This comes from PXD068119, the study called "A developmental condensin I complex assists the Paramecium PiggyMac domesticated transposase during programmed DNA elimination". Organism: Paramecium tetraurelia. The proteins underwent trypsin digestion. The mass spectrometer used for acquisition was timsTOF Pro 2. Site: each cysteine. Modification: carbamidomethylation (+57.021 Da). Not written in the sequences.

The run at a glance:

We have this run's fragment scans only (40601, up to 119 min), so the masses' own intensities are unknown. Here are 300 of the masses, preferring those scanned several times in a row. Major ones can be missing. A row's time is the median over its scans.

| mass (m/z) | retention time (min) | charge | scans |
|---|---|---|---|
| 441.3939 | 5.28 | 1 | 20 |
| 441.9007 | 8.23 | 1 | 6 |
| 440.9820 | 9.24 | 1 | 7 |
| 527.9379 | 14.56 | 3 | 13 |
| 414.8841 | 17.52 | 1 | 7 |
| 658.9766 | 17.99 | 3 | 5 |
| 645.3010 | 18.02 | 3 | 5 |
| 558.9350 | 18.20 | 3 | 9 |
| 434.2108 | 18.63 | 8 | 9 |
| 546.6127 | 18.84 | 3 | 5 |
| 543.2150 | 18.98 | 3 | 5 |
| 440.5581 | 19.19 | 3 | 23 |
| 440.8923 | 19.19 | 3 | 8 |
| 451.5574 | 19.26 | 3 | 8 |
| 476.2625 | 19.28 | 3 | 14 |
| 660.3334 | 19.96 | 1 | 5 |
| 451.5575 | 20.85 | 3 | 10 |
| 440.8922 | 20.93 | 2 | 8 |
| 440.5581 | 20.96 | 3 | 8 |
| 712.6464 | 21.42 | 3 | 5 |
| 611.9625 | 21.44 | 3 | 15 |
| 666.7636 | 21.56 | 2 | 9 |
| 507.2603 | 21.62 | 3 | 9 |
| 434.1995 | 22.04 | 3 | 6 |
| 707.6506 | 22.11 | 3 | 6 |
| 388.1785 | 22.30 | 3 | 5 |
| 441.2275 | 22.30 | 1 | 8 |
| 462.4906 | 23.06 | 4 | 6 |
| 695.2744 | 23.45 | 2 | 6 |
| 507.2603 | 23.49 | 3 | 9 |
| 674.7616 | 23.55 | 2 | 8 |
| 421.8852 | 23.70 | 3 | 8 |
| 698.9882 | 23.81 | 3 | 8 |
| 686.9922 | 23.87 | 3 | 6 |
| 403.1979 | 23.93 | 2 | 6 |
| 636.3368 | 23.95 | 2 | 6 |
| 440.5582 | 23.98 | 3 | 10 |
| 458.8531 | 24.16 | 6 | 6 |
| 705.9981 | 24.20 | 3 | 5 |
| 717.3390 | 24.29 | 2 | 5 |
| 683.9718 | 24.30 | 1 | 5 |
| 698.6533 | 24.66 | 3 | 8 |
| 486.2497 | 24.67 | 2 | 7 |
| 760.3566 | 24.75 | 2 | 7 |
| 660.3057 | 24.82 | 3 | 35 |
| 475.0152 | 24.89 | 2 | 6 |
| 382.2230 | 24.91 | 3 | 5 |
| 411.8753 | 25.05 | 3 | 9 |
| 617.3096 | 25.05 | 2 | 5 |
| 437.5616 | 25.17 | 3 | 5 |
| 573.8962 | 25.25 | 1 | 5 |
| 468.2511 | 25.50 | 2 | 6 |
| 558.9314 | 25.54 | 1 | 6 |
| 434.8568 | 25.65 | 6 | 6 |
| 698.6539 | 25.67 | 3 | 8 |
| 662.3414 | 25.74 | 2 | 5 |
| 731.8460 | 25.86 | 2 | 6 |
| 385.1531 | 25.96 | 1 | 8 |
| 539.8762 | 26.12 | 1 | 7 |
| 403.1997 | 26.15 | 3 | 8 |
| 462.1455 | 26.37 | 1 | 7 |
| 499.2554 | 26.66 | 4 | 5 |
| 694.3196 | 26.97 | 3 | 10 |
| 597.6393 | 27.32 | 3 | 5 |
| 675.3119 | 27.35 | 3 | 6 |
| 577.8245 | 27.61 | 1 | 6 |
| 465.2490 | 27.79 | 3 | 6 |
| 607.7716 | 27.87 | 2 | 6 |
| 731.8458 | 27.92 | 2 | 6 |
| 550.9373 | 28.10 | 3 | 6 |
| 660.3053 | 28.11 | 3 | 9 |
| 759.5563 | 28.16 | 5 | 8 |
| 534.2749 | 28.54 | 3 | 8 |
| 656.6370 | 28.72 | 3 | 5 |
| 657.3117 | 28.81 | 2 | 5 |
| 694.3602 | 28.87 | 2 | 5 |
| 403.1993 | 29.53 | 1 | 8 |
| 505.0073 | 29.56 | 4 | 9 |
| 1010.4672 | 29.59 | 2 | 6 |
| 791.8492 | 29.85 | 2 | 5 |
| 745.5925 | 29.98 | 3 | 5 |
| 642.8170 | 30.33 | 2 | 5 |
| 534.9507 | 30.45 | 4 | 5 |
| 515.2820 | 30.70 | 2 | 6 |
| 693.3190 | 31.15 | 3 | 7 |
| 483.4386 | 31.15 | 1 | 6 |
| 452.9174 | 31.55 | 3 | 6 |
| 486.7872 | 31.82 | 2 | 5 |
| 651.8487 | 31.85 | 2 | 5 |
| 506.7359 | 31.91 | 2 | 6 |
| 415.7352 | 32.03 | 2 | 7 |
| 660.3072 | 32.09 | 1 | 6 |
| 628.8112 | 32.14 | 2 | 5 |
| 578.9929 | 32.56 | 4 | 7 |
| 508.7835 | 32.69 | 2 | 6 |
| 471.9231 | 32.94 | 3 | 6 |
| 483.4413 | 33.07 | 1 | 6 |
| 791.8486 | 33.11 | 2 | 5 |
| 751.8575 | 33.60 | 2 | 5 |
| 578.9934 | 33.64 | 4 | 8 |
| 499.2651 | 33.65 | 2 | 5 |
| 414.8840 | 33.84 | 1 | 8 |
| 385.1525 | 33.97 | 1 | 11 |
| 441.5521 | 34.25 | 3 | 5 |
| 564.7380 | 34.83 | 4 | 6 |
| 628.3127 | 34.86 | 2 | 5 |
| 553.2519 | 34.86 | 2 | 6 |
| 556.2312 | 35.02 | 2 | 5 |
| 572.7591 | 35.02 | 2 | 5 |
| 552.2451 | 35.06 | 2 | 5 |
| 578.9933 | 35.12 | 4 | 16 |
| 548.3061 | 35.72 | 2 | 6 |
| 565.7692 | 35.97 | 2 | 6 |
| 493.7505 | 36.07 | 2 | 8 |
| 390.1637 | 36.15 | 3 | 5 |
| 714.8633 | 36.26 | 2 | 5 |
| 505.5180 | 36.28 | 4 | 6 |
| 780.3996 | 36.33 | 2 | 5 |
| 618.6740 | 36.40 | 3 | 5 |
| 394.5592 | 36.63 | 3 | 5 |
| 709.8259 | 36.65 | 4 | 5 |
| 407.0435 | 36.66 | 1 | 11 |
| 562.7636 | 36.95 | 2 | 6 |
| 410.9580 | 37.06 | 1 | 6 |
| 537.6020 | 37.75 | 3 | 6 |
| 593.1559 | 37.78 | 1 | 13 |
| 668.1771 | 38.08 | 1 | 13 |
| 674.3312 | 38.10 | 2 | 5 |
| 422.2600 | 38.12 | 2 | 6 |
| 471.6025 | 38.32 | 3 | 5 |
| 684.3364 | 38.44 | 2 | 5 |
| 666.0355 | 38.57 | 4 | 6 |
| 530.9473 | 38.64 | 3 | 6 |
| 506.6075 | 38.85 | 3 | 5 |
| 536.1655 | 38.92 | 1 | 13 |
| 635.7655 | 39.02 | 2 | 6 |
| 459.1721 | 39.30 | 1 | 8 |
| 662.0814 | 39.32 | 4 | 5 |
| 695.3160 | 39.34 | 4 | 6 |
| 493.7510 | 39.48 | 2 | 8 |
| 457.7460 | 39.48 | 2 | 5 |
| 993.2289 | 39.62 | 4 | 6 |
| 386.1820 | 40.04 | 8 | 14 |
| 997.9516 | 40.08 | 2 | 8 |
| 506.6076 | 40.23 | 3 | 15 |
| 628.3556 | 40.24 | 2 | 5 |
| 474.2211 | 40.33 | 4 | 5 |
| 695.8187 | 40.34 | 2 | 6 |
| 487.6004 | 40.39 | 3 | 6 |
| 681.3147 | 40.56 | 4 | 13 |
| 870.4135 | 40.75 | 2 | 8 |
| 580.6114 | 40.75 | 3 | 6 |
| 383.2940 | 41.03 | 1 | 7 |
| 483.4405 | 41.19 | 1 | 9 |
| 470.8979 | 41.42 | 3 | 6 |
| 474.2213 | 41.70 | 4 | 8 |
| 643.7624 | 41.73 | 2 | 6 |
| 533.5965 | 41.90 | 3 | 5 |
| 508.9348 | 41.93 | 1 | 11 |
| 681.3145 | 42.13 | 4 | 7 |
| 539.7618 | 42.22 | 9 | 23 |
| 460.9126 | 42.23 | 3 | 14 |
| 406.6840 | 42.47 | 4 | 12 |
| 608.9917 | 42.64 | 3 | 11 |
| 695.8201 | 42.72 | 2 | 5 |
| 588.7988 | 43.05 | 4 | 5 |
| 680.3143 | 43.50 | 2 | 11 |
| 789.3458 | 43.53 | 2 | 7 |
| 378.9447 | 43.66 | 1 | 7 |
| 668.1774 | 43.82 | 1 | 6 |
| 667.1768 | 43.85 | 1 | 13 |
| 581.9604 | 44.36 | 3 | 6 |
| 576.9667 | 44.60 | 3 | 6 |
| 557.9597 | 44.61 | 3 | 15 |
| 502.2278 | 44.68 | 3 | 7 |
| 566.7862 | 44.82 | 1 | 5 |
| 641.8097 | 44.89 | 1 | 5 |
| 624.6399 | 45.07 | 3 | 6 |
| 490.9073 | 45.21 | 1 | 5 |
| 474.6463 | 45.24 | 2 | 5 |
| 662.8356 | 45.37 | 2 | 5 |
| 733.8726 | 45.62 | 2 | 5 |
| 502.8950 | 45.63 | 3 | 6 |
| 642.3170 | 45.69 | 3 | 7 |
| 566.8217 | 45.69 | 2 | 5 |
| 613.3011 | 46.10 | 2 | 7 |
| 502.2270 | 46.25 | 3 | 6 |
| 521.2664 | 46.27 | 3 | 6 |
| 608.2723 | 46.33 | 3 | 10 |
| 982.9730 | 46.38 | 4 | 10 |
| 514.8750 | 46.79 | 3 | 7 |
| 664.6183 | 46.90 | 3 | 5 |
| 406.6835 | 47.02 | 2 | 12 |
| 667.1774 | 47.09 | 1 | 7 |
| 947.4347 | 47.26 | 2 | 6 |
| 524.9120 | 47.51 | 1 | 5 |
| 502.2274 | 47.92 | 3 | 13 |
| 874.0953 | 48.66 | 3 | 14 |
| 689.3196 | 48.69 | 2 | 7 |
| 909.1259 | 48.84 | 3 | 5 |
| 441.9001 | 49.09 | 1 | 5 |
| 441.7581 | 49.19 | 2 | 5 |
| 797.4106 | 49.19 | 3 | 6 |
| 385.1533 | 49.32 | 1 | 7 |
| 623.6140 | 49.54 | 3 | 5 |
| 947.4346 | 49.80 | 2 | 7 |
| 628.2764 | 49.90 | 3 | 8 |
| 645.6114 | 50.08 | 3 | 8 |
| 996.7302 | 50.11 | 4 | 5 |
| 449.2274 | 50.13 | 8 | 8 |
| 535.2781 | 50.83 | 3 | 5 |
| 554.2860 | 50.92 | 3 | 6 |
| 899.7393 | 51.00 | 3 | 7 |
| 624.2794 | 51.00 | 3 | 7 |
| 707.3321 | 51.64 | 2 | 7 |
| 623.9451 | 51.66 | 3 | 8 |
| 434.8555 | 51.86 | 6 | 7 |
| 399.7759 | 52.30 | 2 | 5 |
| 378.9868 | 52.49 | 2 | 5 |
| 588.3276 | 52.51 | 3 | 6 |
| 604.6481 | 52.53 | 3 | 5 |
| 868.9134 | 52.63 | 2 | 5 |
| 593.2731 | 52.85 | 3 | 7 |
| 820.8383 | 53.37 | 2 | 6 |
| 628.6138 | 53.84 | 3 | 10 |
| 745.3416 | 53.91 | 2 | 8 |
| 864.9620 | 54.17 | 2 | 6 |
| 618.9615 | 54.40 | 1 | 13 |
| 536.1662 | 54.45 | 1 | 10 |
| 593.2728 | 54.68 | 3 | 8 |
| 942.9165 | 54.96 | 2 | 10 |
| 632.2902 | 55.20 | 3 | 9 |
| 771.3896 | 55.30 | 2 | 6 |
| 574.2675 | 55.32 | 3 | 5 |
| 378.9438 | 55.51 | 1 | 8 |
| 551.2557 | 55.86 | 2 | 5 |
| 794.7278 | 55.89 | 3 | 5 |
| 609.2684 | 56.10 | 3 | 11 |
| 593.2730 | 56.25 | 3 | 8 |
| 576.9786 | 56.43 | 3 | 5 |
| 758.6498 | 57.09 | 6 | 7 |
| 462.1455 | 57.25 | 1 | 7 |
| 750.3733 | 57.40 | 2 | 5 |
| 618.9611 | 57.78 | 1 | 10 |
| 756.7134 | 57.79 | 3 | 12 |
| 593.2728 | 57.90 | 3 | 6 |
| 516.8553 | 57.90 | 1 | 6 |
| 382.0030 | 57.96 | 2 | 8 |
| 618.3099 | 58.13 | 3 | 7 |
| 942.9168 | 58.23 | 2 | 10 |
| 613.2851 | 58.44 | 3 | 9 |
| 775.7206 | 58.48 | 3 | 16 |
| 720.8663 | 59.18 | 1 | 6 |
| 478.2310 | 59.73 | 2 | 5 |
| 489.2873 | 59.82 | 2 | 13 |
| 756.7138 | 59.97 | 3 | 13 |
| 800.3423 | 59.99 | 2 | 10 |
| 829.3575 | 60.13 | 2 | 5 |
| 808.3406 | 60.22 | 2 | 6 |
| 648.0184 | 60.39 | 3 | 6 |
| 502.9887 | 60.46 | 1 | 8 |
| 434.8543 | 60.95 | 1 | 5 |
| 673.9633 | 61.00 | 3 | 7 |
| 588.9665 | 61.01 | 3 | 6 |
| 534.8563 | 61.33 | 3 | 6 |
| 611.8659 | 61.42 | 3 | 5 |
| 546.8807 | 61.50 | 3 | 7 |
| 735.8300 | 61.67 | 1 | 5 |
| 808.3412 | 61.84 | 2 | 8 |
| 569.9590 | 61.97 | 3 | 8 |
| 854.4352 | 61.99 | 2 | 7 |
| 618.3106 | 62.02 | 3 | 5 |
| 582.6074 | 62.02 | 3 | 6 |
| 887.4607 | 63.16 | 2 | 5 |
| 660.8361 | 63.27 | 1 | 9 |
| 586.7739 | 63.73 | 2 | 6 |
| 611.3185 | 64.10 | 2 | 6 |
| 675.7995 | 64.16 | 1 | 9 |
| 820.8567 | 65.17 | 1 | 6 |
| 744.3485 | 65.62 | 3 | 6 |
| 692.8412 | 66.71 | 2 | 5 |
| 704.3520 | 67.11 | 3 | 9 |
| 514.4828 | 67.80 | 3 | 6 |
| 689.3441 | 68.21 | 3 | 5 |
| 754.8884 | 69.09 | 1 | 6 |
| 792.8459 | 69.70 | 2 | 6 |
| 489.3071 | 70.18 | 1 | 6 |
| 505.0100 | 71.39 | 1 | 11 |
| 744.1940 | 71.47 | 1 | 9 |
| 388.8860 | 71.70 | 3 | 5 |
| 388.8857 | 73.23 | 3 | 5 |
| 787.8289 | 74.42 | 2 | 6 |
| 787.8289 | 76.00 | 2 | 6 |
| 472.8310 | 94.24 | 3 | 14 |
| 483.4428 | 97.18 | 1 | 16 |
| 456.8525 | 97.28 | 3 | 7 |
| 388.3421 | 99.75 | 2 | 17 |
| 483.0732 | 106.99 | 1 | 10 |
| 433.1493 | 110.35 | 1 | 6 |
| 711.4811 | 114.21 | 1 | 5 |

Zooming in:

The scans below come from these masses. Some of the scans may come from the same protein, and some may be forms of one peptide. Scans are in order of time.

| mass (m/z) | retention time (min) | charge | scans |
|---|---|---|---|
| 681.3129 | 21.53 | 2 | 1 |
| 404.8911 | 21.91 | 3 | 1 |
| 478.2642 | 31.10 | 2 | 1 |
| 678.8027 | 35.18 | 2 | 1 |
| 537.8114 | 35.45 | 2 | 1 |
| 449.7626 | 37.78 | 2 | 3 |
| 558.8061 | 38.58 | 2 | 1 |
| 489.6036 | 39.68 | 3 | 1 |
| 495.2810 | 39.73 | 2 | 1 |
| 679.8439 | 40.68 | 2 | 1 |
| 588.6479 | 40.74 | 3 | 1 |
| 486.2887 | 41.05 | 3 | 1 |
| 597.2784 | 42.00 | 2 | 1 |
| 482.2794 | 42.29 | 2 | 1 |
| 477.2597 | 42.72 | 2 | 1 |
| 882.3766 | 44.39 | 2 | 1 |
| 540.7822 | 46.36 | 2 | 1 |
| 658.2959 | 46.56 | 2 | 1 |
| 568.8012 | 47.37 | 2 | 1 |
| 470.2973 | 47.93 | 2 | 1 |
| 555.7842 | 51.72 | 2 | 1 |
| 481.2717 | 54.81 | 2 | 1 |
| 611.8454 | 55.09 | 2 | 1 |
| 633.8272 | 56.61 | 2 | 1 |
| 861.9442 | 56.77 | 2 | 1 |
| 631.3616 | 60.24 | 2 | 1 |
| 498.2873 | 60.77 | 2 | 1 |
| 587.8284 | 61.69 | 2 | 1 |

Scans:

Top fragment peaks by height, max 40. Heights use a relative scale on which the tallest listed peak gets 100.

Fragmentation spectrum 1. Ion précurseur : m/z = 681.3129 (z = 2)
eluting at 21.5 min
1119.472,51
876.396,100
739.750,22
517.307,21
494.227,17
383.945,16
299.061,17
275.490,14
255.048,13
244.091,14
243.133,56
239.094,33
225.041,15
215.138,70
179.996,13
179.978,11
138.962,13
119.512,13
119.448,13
ID: LENEDEDTQIR [0.70]
Source protein: Condensin complex subunit 1 C-terminal domain-containing protein (GSPATT00015029001, A0DAQ5), if the peptide is right
Fragment matches: a2 215.138, b2 243.133, int EN 244.091, y8-H2O 2+ 494.227, y4 517.307, y7 876.396, y9 1119.472

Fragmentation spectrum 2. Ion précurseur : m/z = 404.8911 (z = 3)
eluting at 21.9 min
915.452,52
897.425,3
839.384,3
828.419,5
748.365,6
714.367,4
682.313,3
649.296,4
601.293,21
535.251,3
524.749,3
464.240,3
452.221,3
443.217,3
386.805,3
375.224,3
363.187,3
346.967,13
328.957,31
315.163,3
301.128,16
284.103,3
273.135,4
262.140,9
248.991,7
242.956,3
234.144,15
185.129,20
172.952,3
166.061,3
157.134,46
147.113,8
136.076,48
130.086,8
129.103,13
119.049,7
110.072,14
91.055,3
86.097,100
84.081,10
ID: IALSNIHTESK [0.99]
Source protein: Condensin complex subunit 1 C-terminal domain-containing protein (GSPATT00015029001, A0DAQ5)
Fragment matches: Imm-K-NH3 84.081, Imm-L/I 86.097, Imm-H 110.072, y1-H2O 129.103, y1-NH3 130.086, y1 147.113, a2 157.134, b2 185.129, y2 234.144, int LSN 315.163, y3 363.187, int SNIH 452.221, y5 601.293, y7 828.419, y8 915.452

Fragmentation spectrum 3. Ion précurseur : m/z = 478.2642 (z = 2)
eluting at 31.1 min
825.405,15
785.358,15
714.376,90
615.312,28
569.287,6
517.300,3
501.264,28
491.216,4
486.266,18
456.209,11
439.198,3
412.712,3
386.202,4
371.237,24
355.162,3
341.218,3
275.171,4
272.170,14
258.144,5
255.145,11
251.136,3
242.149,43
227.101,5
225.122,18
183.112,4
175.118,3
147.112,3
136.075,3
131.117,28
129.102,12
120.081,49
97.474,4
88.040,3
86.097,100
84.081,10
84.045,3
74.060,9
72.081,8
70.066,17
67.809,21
ID: LQVEDVPR [0.99]
Source protein: TOG domain-containing protein (GSPATT00032141001, A0BTP2)
Fragment matches: Imm-P 70.066, Imm-V 72.081, Imm-E-H2O 84.045, Imm-L/I 86.097, Imm-D 88.040, y1 175.118, b2-NH3 225.122, b2 242.149, y2-NH3 255.145, y2 272.170, b3 341.218, y3 371.237, y7-H2O 2+ 412.712, y4 486.266, y5 615.312, y6 714.376, y7-NH3 825.405

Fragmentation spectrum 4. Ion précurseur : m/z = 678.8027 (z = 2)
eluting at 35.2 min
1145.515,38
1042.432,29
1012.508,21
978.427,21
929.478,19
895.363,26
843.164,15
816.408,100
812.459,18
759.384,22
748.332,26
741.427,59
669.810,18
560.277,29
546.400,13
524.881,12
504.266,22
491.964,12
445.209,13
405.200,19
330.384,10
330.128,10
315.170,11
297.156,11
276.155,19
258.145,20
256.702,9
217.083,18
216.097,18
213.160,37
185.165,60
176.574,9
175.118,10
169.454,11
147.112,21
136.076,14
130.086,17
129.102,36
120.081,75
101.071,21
ID: QSVFM(ox)EDVEEK [0.99]
Source protein: Condensin complex subunit 1 C-terminal domain-containing protein (GSPATT00015029001, A0DAQ5)
Fragment matches: a1 101.071, Imm-F 120.081, y1-H2O 129.102, y1-NH3 130.086, y1 147.112, b2 216.097, y2-H2O 258.145, y2 276.155, b3-H2O 297.156, b3 315.170, y3 405.200, b4-NH3 445.209, y4 504.266, parent-H2O 2+ 669.810, y6 748.332, y7 895.363, y8 1042.432

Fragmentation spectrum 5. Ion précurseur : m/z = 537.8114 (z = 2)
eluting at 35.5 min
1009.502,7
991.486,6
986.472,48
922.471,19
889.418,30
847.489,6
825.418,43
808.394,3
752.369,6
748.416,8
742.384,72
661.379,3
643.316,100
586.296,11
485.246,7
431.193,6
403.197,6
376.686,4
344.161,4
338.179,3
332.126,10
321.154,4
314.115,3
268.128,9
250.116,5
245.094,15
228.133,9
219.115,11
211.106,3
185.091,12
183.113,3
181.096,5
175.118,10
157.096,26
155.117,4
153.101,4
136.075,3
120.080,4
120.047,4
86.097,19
ID: LNVSNTVLSK [0.90]
Source protein: glutamine--tRNA ligase (GSPATT00032125001, A0BTM6)
Fragment matches: Imm-L/I 86.097, b2-NH3 211.106, b2 228.133, y6 661.379, y7 748.416, y8 847.489

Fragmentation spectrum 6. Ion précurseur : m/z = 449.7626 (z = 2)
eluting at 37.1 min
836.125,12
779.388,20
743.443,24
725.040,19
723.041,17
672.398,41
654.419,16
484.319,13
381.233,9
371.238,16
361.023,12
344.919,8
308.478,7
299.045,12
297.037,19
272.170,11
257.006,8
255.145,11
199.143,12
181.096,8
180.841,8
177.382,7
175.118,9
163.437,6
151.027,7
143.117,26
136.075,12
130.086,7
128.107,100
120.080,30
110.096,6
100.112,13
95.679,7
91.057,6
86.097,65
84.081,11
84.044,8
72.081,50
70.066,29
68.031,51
ID: M(ox)PGLIVPR [0.98]
Source protein: non-specific serine/threonine protein kinase (GSPATT00031645001, A0BS97)
Fragment matches: Imm-P 70.066, Imm-V 72.081, Imm-L/I 86.097, y1 175.118, b2-CH4SO 181.096, y2-NH3 255.145, y2 272.170, y3 371.238, y4 484.319, y6 654.419

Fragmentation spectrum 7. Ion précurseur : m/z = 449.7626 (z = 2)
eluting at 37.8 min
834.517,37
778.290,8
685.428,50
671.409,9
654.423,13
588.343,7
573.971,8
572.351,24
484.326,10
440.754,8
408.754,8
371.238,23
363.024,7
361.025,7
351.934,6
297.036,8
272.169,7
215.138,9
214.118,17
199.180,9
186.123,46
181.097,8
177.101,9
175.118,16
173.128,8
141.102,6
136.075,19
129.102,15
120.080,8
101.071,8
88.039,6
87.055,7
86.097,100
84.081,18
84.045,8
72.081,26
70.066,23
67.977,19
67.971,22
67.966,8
The same precursor as scan 6. Shared peaks include that scan's y1, y2, y3, y4 and y6.
ID: M(ox)PGLIVPR [0.98]
Source protein: non-specific serine/threonine protein kinase (GSPATT00031645001, A0BS97)
Fragment matches: Imm-P 70.066, Imm-V 72.081, Imm-L/I 86.097, y1 175.118, b2-CH4SO 181.097, y2 272.169, y3 371.238, parent-H2O 2+ 440.754, y4 484.326, y6 654.423

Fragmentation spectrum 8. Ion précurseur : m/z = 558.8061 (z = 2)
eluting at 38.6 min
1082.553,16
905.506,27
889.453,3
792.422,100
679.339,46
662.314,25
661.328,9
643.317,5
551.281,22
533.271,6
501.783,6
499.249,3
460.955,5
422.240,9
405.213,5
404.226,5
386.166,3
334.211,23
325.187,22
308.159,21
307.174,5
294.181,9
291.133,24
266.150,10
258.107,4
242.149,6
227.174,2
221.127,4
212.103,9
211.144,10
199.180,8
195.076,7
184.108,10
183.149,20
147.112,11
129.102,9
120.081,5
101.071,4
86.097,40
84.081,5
ID: NPIIQEQFK [0.99]
Source protein: Condensin complex subunit 1 C-terminal domain-containing protein (GSPATT00015029001, A0DAQ5)
Fragment matches: Imm-K-NH3 84.081, Imm-L/I 86.097, Imm-Q 101.071, Imm-F 120.081, y1-H2O 129.102, y1 147.112, int PI-CO 183.149, a2 184.108, b2-NH3 195.076, int II-CO 199.180, int PI 211.144, b2 212.103, int II 227.174, int IQ 242.149, int QE 258.107, y2 294.181, b3-H2O 307.174, b3-NH3 308.159, b3 325.187, int QEQ 386.166, y3-H2O 404.226, y3-NH3 405.213, y3 422.240, int IQEQ 499.249, y8 2+ 501.783, y4-H2O 533.271, y4 551.281, y5-H2O 661.328, y5-NH3 662.314, y5 679.339, y6 792.422, y7 905.506

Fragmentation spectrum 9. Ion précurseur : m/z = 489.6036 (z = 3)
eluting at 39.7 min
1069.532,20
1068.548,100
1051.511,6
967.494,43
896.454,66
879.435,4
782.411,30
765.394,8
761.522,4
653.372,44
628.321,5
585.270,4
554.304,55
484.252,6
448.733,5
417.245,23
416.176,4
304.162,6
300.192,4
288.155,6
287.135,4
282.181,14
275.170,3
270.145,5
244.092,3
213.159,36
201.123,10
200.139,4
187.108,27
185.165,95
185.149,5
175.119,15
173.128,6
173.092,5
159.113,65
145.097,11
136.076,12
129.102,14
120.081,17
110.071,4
ID: VLSVTANEVHLER [0.99]
Source protein: glutamine--tRNA ligase (GSPATT00032125001, A0BTM6)
Fragment matches: Imm-H 110.071, int TA-CO 145.097, int SV-CO 159.113, int TA 173.092, int LS-CO 173.128, y1 175.119, a2 185.165, int SV 187.108, int LS 201.123, b2 213.159, int NE 244.092, int SVT-H2O 270.145, b3-H2O 282.181, y2-NH3 287.135, int SVT 288.155, b3 300.192, y2 304.162, int TANE 416.176, y3 417.245, y7 2+ 448.733, y8 2+ 484.252, y4 554.304, y5 653.372, y6-NH3 765.394, y6 782.411, y7-NH3 879.435, y7 896.454, y8 967.494, y9-NH3 1051.511, y9 1068.548

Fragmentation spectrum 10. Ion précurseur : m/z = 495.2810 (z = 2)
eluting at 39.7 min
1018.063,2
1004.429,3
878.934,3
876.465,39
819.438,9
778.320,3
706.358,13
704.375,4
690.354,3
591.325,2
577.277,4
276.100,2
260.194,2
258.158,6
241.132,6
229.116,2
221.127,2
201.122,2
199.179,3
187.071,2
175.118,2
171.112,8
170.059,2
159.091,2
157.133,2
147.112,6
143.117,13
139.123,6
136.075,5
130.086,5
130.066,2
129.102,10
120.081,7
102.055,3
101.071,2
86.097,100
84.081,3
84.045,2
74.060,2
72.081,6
ID: IGLDETTIK [0.99]
Source protein: glutamine--tRNA ligase (GSPATT00032125001, A0BTM6)
Fragment matches: Imm-T 74.060, Imm-E-H2O 84.045, Imm-K-NH3 84.081, Imm-L/I 86.097, Imm-E 102.055, y1-H2O 129.102, y1-NH3 130.086, a2 143.117, y1 147.112, b2 171.112, int LD-CO 201.122, int LD 229.116, y2 260.194, y5 591.325, y6 706.358, y7 819.438, y8 876.465

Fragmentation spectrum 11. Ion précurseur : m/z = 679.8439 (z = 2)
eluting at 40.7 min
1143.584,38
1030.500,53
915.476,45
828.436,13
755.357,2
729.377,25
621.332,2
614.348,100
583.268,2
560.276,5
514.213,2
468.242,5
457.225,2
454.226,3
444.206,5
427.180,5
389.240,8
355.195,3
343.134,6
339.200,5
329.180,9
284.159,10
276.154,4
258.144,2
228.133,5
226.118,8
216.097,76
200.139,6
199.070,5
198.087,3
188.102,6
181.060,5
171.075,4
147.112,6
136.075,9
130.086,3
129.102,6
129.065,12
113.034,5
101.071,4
ID: TNLDSVDPQLEK [0.99]
Source protein: Condensin complex subunit 1 C-terminal domain-containing protein (GSPATT00015029001, A0DAQ5)
Fragment matches: Imm-Q 101.071, y1-H2O 129.102, y1-NH3 130.086, y1 147.112, a2 188.102, b2-H2O 198.087, b2-NH3 199.070, int NL-CO 200.139, b2 216.097, int PQ 226.118, int NL 228.133, y2-H2O 258.144, y2 276.154, b3 329.180, int PQL 339.200, y3 389.240, b4-NH3 427.180, b4 444.206, int DPQL 454.226, int PQLE 468.242, b5-NH3 514.213, y5 614.348, y6 729.377, y7 828.436, y8 915.476, y9 1030.500, y10 1143.584

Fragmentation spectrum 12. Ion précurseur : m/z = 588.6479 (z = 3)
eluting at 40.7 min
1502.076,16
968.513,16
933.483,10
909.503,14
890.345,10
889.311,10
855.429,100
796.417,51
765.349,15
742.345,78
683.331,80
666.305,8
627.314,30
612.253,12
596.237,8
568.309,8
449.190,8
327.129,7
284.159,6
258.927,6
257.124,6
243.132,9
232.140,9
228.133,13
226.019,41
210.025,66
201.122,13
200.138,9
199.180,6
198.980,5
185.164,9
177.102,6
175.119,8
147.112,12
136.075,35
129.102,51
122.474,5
ID: DLKPDNILLDSQGHAK [0.90]
Source protein: non-specific serine/threonine protein kinase (GSPATT00031645001, A0BS97)
Fragment matches: y1-H2O 129.102, y1 147.112, y2-H2O 200.138, a2 201.122, int NI 228.133, int PDN 327.129, y6 627.314, b6-NH3 666.305, b6 683.331, y7 742.345, b7 796.417, y8 855.429, b8 909.503, y9 968.513

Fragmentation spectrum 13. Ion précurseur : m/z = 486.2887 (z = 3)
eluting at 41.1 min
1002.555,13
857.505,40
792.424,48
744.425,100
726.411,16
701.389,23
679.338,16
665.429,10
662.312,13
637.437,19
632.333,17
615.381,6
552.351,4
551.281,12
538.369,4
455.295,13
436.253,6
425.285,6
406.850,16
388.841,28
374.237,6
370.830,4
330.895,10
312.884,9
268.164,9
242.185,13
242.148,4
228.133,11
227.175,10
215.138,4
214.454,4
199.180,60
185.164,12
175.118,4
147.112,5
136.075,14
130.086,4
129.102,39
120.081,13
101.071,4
Against scan 8, the neutral mass is about 340.25 Da heavier. Shared peaks include scan 8's y1, y4, y5 and y6. Moved by the same mass: that scan's b2 to 552.351 (b5 here), b3 to 665.429 (b6 here).
ID: VLKNPIIQEQFK [0.99]
Source protein: Condensin complex subunit 1 C-terminal domain-containing protein (GSPATT00015029001, A0DAQ5)
Fragment matches: Imm-Q 101.071, Imm-F 120.081, y1-H2O 129.102, y1-NH3 130.086, y1 147.112, a2 185.164, b5-NH3 2+ 268.164, b4 455.295, y4 551.281, b5 552.351, a6 637.437, y5-NH3 662.312, b6 665.429, y5 679.338, y6 792.424, y8 1002.555

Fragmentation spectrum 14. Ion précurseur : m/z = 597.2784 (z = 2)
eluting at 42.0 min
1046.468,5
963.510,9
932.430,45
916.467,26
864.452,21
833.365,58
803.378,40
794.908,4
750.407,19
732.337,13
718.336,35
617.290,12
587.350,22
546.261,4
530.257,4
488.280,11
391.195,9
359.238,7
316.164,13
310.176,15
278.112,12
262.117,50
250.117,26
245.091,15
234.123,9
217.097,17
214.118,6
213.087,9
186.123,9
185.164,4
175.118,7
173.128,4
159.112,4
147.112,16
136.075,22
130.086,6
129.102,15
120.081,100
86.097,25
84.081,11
ID: FNVDTSGYYK [0.99]
Source protein: Iron-binding zinc finger CDGSH type domain-containing protein (GSPATT00027528001, A0EIQ8)
Fragment matches: Imm-K-NH3 84.081, Imm-F 120.081, y1-H2O 129.102, y1-NH3 130.086, Imm-Y 136.075, y1 147.112, int NV-CO 186.123, int NV 214.118, a2 234.123, b2-NH3 245.091, b2 262.117, y2 310.176, y4 530.257, y5 617.290, y6 718.336, y7 833.365, y8 932.430, y9 1046.468
Likely co-fragmented peptide: NYLAWNEQR, charge 2, m/z 597.29; its peaks: y1 175.118, b2 278.112, b3 391.195, y4 546.261, y5 732.337, y6 803.378

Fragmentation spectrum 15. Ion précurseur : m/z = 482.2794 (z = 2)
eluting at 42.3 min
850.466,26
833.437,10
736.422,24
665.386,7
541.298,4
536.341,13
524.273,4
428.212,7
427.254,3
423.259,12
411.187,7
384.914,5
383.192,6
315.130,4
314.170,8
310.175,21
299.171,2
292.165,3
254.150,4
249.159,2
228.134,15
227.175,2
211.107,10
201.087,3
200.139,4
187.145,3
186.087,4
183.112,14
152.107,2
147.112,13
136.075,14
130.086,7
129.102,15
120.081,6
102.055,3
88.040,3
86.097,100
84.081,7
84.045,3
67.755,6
ID: LNAEILYK [0.99]
Source protein: Condensin complex subunit 1 C-terminal domain-containing protein (GSPATT00015029001, A0DAQ5)
Fragment matches: Imm-E-H2O 84.045, Imm-K-NH3 84.081, Imm-L/I 86.097, Imm-E 102.055, y1-H2O 129.102, y1-NH3 130.086, Imm-Y 136.075, y1 147.112, int NA 186.087, a2 200.139, int AE 201.087, b2-NH3 211.107, int IL 227.175, b2 228.134, y2-H2O 292.165, b3 299.171, y2 310.175, int AEI 314.170, int NAE 315.130, b4-NH3 411.187, y3 423.259, int AEIL 427.254, b4 428.212, b5-NH3 524.273, y4 536.341, b5 541.298, y5 665.386, y6 736.422, y7-NH3 833.437, y7 850.466

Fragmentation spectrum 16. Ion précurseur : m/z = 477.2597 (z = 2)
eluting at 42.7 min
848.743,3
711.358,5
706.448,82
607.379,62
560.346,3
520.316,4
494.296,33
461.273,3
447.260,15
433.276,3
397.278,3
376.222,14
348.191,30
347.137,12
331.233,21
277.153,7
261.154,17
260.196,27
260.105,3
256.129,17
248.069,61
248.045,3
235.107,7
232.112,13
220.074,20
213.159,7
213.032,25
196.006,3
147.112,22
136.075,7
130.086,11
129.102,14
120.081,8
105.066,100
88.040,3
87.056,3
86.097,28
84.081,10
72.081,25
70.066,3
ID: SCVLYALK [0.99]
Source protein: Condensin complex subunit 1 C-terminal domain-containing protein (GSPATT00015029001, A0DAQ5)
Fragment matches: Imm-V 72.081, Imm-K-NH3 84.081, Imm-L/I 86.097, y1-H2O 129.102, y1-NH3 130.086, Imm-Y 136.075, y1 147.112, int VL 213.159, a2 220.074, int CV-CO 232.112, int YA 235.107, b2 248.069, int CV 260.105, y2 260.196, int LY 277.153, y3 331.233, b3 347.137, int LYA 348.191, int VLY 376.222, int VLYA 447.260, int LYAL 461.273, y4 494.296, y5 607.379, y6 706.448

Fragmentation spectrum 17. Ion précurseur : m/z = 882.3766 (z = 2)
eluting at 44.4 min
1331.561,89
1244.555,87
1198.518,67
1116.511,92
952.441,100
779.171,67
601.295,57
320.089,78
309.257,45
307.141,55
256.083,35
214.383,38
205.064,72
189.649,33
ID: M(ox)GDLSEYSSSAEAICK [0.90]
Source protein: Condensin complex subunit 1 C-terminal domain-containing protein (GSPATT00015029001, A0DAQ5)
Fragment matches: b2 205.064, y2 307.141, b3 320.089, y9 952.441, y11 1244.555, y12 1331.561

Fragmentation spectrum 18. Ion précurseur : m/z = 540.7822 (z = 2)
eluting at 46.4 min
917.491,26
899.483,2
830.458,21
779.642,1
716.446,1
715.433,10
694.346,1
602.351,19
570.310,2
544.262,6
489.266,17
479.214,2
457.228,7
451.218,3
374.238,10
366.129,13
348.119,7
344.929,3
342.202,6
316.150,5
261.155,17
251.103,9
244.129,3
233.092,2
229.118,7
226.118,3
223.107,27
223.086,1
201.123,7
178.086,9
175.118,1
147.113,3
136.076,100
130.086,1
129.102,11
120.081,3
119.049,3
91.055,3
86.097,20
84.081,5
ID: YSDLIDINK [0.99]
Source protein: Condensin complex subunit 1 C-terminal domain-containing protein (GSPATT00015029001, A0DAQ5)
Fragment matches: Imm-K-NH3 84.081, Imm-L/I 86.097, y1-H2O 129.102, y1-NH3 130.086, Imm-Y 136.076, y1 147.113, int DL-CO 201.123, a2 223.107, int DL 229.118, b2-H2O 233.092, y2-NH3 244.129, b2 251.103, y2 261.155, int SDL 316.150, int DLI 342.202, b3-H2O 348.119, b3 366.129, y3 374.238, a4 451.218, int DLID 457.228, b4 479.214, y4 489.266, y5 602.351, y6 715.433, y7 830.458, y8-H2O 899.483, y8 917.491

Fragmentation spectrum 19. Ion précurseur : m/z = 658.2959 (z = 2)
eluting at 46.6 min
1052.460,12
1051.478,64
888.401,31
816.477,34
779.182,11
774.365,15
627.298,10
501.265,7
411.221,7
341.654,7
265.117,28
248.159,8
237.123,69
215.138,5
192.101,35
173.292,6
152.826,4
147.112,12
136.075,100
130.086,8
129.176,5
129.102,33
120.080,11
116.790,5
ID: YTYNFSEYTK [0.99]
Source protein: glutamine--tRNA ligase (GSPATT00032125001, A0BTM6)
Fragment matches: Imm-F 120.080, y1-H2O 129.102, y1-NH3 130.086, Imm-Y 136.075, y1 147.112, a2 237.123, y2 248.159, b2 265.117, y3 411.221, y5 627.298, y6 774.365, y7 888.401, y8 1051.478

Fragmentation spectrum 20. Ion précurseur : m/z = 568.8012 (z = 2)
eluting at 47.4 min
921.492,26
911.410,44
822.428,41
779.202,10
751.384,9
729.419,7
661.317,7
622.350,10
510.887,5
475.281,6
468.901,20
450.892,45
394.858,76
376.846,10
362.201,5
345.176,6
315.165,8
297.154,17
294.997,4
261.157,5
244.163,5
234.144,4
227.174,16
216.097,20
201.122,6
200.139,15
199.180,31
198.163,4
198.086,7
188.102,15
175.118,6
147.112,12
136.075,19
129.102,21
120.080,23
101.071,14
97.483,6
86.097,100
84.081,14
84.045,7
ID: NTVAEFLQSK [0.99]
Source protein: glutamine--tRNA ligase (GSPATT00032125001, A0BTM6)
Fragment matches: Imm-E-H2O 84.045, Imm-K-NH3 84.081, Imm-L/I 86.097, Imm-Q 101.071, Imm-F 120.080, y1-H2O 129.102, y1 147.112, a2 188.102, b2-H2O 198.086, int TV 201.122, b2 216.097, y2 234.144, int FL 261.157, b3-H2O 297.154, b3 315.165, y3-NH3 345.176, y3 362.201, y4 475.281, y5 622.350, y6 751.384, y7 822.428, y8 921.492

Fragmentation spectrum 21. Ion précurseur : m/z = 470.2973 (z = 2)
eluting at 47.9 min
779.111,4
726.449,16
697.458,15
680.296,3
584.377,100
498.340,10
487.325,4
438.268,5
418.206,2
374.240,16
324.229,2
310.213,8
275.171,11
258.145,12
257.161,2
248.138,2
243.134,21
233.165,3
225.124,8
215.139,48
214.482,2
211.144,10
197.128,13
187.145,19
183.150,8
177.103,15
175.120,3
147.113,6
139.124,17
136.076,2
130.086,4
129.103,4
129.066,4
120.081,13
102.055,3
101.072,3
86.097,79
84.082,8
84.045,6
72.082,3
ID: EIIPLVQK [0.99]
Source protein: Condensin complex subunit 1 C-terminal domain-containing protein (GSPATT00015029001, A0DAQ5)
Fragment matches: Imm-V 72.082, Imm-E-H2O 84.045, Imm-K-NH3 84.082, Imm-L/I 86.097, Imm-Q 101.072, a1 102.055, y1-H2O 129.103, y1-NH3 130.086, y1 147.113, int IP-CO 183.150, int IP 211.144, a2 215.139, b2-H2O 225.124, b2 243.134, y2-H2O 257.161, y2-NH3 258.145, y2 275.171, int PLV 310.213, int IIP 324.229, y3 374.240, int PLVQ 438.268, y4 487.325, y5 584.377, y6 697.458

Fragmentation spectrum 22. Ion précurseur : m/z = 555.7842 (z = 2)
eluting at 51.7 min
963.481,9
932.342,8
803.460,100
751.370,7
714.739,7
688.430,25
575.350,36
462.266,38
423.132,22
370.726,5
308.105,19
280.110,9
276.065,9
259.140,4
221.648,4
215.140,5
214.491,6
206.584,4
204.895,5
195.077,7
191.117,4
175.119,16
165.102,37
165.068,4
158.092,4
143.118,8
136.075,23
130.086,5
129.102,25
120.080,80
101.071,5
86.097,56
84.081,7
ID: FCDLISVTR [0.99]
Source protein: glutamine--tRNA ligase (GSPATT00032125001, A0BTM6)
Fragment matches: Imm-L/I 86.097, Imm-F 120.080, y1-NH3 158.092, y1 175.119, y2-NH3 259.140, int CD 276.065, a2 280.110, b2 308.105, b3 423.132, y4 462.266, y5 575.350, y6 688.430, y7 803.460

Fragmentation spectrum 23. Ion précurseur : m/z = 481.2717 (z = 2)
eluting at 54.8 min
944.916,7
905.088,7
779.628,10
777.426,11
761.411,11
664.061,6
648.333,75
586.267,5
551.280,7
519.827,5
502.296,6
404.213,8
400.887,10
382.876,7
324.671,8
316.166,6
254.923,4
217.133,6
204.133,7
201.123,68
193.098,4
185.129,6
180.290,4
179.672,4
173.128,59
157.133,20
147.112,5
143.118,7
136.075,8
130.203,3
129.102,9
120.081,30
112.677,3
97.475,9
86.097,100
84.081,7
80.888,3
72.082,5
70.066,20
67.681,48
ID: SLLPFAEGK [0.99]
Source protein: glutamine--tRNA ligase (GSPATT00032125001, A0BTM6)
Fragment matches: Imm-P 70.066, Imm-K-NH3 84.081, Imm-L/I 86.097, Imm-F 120.081, y1-H2O 129.102, y1 147.112, a2 173.128, b2 201.123, y2 204.133, int PFA 316.166, y6 2+ 324.671, y4 404.213, y5 551.280, y6 648.333, y7 761.411

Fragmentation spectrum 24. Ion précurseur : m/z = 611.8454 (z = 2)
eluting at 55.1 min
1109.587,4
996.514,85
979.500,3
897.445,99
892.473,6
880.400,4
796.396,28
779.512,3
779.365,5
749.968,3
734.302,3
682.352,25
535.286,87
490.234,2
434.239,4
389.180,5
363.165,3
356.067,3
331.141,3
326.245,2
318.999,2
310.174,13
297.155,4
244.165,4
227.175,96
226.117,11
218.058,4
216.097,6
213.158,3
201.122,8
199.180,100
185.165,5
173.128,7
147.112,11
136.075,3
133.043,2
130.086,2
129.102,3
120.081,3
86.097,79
ID: LLVTNFPQYK [0.99]
Source protein: Condensin complex subunit 1 C-terminal domain-containing protein (GSPATT00015029001, A0DAQ5)
Fragment matches: Imm-L/I 86.097, Imm-F 120.081, y1-H2O 129.102, y1-NH3 130.086, Imm-Y 136.075, y1 147.112, int VT-CO 173.128, int LV-CO 185.165, a2 199.180, int VT 201.122, int LV 213.158, int TN 216.097, int PQ 226.117, b2 227.175, y2 310.174, b3 326.245, int TNF 363.165, int PQY 389.180, y4 535.286, y5 682.352, y6-NH3 779.365, y6 796.396, y7 897.445, y8 996.514, y9 1109.587

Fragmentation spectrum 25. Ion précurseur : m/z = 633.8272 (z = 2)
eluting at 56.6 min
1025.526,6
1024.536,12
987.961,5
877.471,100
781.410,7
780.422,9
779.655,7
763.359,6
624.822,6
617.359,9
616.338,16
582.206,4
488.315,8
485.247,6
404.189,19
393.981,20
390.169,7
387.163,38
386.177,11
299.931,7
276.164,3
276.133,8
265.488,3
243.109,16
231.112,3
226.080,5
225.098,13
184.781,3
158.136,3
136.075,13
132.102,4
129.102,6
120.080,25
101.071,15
ID: QNFPYEVLTR [0.99]
Source protein: glutamine--tRNA ligase (GSPATT00032125001, A0BTM6)
Fragment matches: a1 101.071, Imm-F 120.080, Imm-Y 136.075, b2-H2O 225.098, b2-NH3 226.080, b2 243.109, y2 276.164, b3 390.169, y4 488.315, y5 617.359, parent-H2O 2+ 624.822, y6 780.422, y7 877.471, y8 1024.536

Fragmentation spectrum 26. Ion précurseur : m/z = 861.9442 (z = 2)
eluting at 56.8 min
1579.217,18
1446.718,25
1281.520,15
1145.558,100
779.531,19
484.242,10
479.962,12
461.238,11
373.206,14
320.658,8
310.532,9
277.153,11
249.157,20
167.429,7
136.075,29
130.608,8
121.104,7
ID: YLTTVSTNLIDEPEK [0.60]
Source protein: Condensin complex subunit 1 C-terminal domain-containing protein (GSPATT00015029001, A0DAQ5), if the peptide is right
Fragment matches: Imm-Y 136.075, a2 249.157, b2 277.153, y3 373.206, b4-H2O 461.238, y4-H2O 484.242, y10 1145.558, y13 1446.718

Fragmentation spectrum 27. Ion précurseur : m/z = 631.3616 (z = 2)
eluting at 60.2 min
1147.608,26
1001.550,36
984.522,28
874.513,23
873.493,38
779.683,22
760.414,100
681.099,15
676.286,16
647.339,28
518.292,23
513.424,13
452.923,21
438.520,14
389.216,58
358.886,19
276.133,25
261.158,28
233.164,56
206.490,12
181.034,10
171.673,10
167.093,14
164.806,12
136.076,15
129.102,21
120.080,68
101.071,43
ID: IFQILEVQGSK [0.99]
Source protein: Uncharacterized protein (GSPATT00028905001, A0BH53)
Fragment matches: Imm-Q 101.071, Imm-F 120.080, y1-H2O 129.102, a2 233.164, b2 261.158, int FQ 276.133, b3 389.216, y5 518.292, y6 647.339, y7 760.414, y8 873.493, y9-NH3 984.522, y9 1001.550

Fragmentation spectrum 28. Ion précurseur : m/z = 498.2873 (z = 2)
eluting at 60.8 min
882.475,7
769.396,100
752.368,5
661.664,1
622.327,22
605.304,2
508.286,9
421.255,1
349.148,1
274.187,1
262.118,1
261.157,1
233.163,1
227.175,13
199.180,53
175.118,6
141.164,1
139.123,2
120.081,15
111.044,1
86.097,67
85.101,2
ID: LIFNSFVR [0.99]
Source protein: Condensin complex subunit 1 C-terminal domain-containing protein (GSPATT00015029001, A0DAQ5)
Fragment matches: Imm-L/I 86.097, Imm-F 120.081, y1 175.118, a2 199.180, b2 227.175, int IF-CO 233.163, int IF 261.157, int FN 262.118, y2 274.187, int FNS 349.148, y3 421.255, y4 508.286, y5-NH3 605.304, y5 622.327, y6-NH3 752.368, y6 769.396, y7 882.475

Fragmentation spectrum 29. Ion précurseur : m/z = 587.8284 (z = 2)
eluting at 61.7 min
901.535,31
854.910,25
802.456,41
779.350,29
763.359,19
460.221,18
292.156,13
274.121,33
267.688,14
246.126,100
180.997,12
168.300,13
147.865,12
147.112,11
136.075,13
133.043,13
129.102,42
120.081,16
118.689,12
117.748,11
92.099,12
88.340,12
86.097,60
ID: CLVSLIENVK [0.80]
Source protein: TOG domain-containing protein (GSPATT00032141001, A0BTP2), if the peptide is right
Fragment matches: Imm-L/I 86.097, y1-H2O 129.102, a1 133.043, y1 147.112, a2 246.126, b2 274.121, b4 460.221, y7 802.456, y8 901.535

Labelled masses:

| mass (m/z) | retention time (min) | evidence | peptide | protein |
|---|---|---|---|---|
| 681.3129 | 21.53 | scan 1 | LENEDEDTQIR (uncertain) | Condensin complex subunit 1 C-terminal domain-containing protein (A0DAQ5), if the peptide is right |
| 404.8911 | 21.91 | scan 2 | IALSNIHTESK | Condensin complex subunit 1 C-terminal domain-containing protein (A0DAQ5) |
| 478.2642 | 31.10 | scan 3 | LQVEDVPR | TOG domain-containing protein (A0BTP2) |
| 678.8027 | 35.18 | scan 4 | QSVFM(ox)EDVEEK | Condensin complex subunit 1 C-terminal domain-containing protein (A0DAQ5) |
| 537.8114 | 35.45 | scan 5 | LNVSNTVLSK | glutamine--tRNA ligase (A0BTM6) |
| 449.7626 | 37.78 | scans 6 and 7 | M(ox)PGLIVPR | non-specific serine/threonine protein kinase (A0BS97) |
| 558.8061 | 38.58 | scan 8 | NPIIQEQFK | Condensin complex subunit 1 C-terminal domain-containing protein (A0DAQ5) |
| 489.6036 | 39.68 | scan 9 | VLSVTANEVHLER | glutamine--tRNA ligase (A0BTM6) |
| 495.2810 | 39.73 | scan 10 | IGLDETTIK | glutamine--tRNA ligase (A0BTM6) |
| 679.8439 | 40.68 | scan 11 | TNLDSVDPQLEK | Condensin complex subunit 1 C-terminal domain-containing protein (A0DAQ5) |
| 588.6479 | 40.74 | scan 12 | DLKPDNILLDSQGHAK | non-specific serine/threonine protein kinase (A0BS97) |
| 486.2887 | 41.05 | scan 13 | VLKNPIIQEQFK | Condensin complex subunit 1 C-terminal domain-containing protein (A0DAQ5) |
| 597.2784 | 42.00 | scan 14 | FNVDTSGYYK | Iron-binding zinc finger CDGSH type domain-containing protein (A0EIQ8) |
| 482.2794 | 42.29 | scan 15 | LNAEILYK | Condensin complex subunit 1 C-terminal domain-containing protein (A0DAQ5) |
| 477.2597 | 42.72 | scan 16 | SCVLYALK | Condensin complex subunit 1 C-terminal domain-containing protein (A0DAQ5) |
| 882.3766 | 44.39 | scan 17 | M(ox)GDLSEYSSSAEAICK | Condensin complex subunit 1 C-terminal domain-containing protein (A0DAQ5) |
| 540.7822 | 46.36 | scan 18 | YSDLIDINK | Condensin complex subunit 1 C-terminal domain-containing protein (A0DAQ5) |
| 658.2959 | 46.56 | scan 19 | YTYNFSEYTK | glutamine--tRNA ligase (A0BTM6) |
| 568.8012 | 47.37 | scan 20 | NTVAEFLQSK | glutamine--tRNA ligase (A0BTM6) |
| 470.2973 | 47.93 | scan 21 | EIIPLVQK | Condensin complex subunit 1 C-terminal domain-containing protein (A0DAQ5) |
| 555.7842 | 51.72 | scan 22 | FCDLISVTR | glutamine--tRNA ligase (A0BTM6) |
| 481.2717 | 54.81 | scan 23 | SLLPFAEGK | glutamine--tRNA ligase (A0BTM6) |
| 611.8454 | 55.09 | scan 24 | LLVTNFPQYK | Condensin complex subunit 1 C-terminal domain-containing protein (A0DAQ5) |
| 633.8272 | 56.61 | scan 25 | QNFPYEVLTR | glutamine--tRNA ligase (A0BTM6) |
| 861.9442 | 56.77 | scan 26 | YLTTVSTNLIDEPEK (uncertain) | Condensin complex subunit 1 C-terminal domain-containing protein (A0DAQ5), if the peptide is right |
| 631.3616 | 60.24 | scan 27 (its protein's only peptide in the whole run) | IFQILEVQGSK | Uncharacterized protein (A0BH53) (rests on one peptide) |
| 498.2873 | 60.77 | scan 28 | LIFNSFVR | Condensin complex subunit 1 C-terminal domain-containing protein (A0DAQ5) |
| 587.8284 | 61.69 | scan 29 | CLVSLIENVK (uncertain) | TOG domain-containing protein (A0BTP2), if the peptide is right |

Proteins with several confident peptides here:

- Scans 2, 4, 8, 11, 13, 15, 16, 17, 18, 21, 24 and 28: 12 peptides of Condensin complex subunit 1 C-terminal domain-containing protein (GSPATT00015029001, A0DAQ5). These scans cover residues 285-295, 313-320, 330-337, 451-461, 501-508, 731-746, 814-822, 916-923, 996-1005, 1007-1018 and 1056-1067 of its 1120 residues. Scans 1 and 26 may belong here too.
- Scans 5, 9, 10, 19, 20, 22, 23 and 25: 8 peptides of glutamine--tRNA ligase (GSPATT00032125001, A0BTM6). These scans cover residues 11-19, 122-131, 139-148, 152-160, 242-251, 476-485, 524-532 and 637-649 of its 785 residues.
- Scans 6, 7 and 12: 2 peptides of non-specific serine/threonine protein kinase (GSPATT00031645001, A0BS97). These scans cover residues 559-574 and 751-758 of its 842 residues.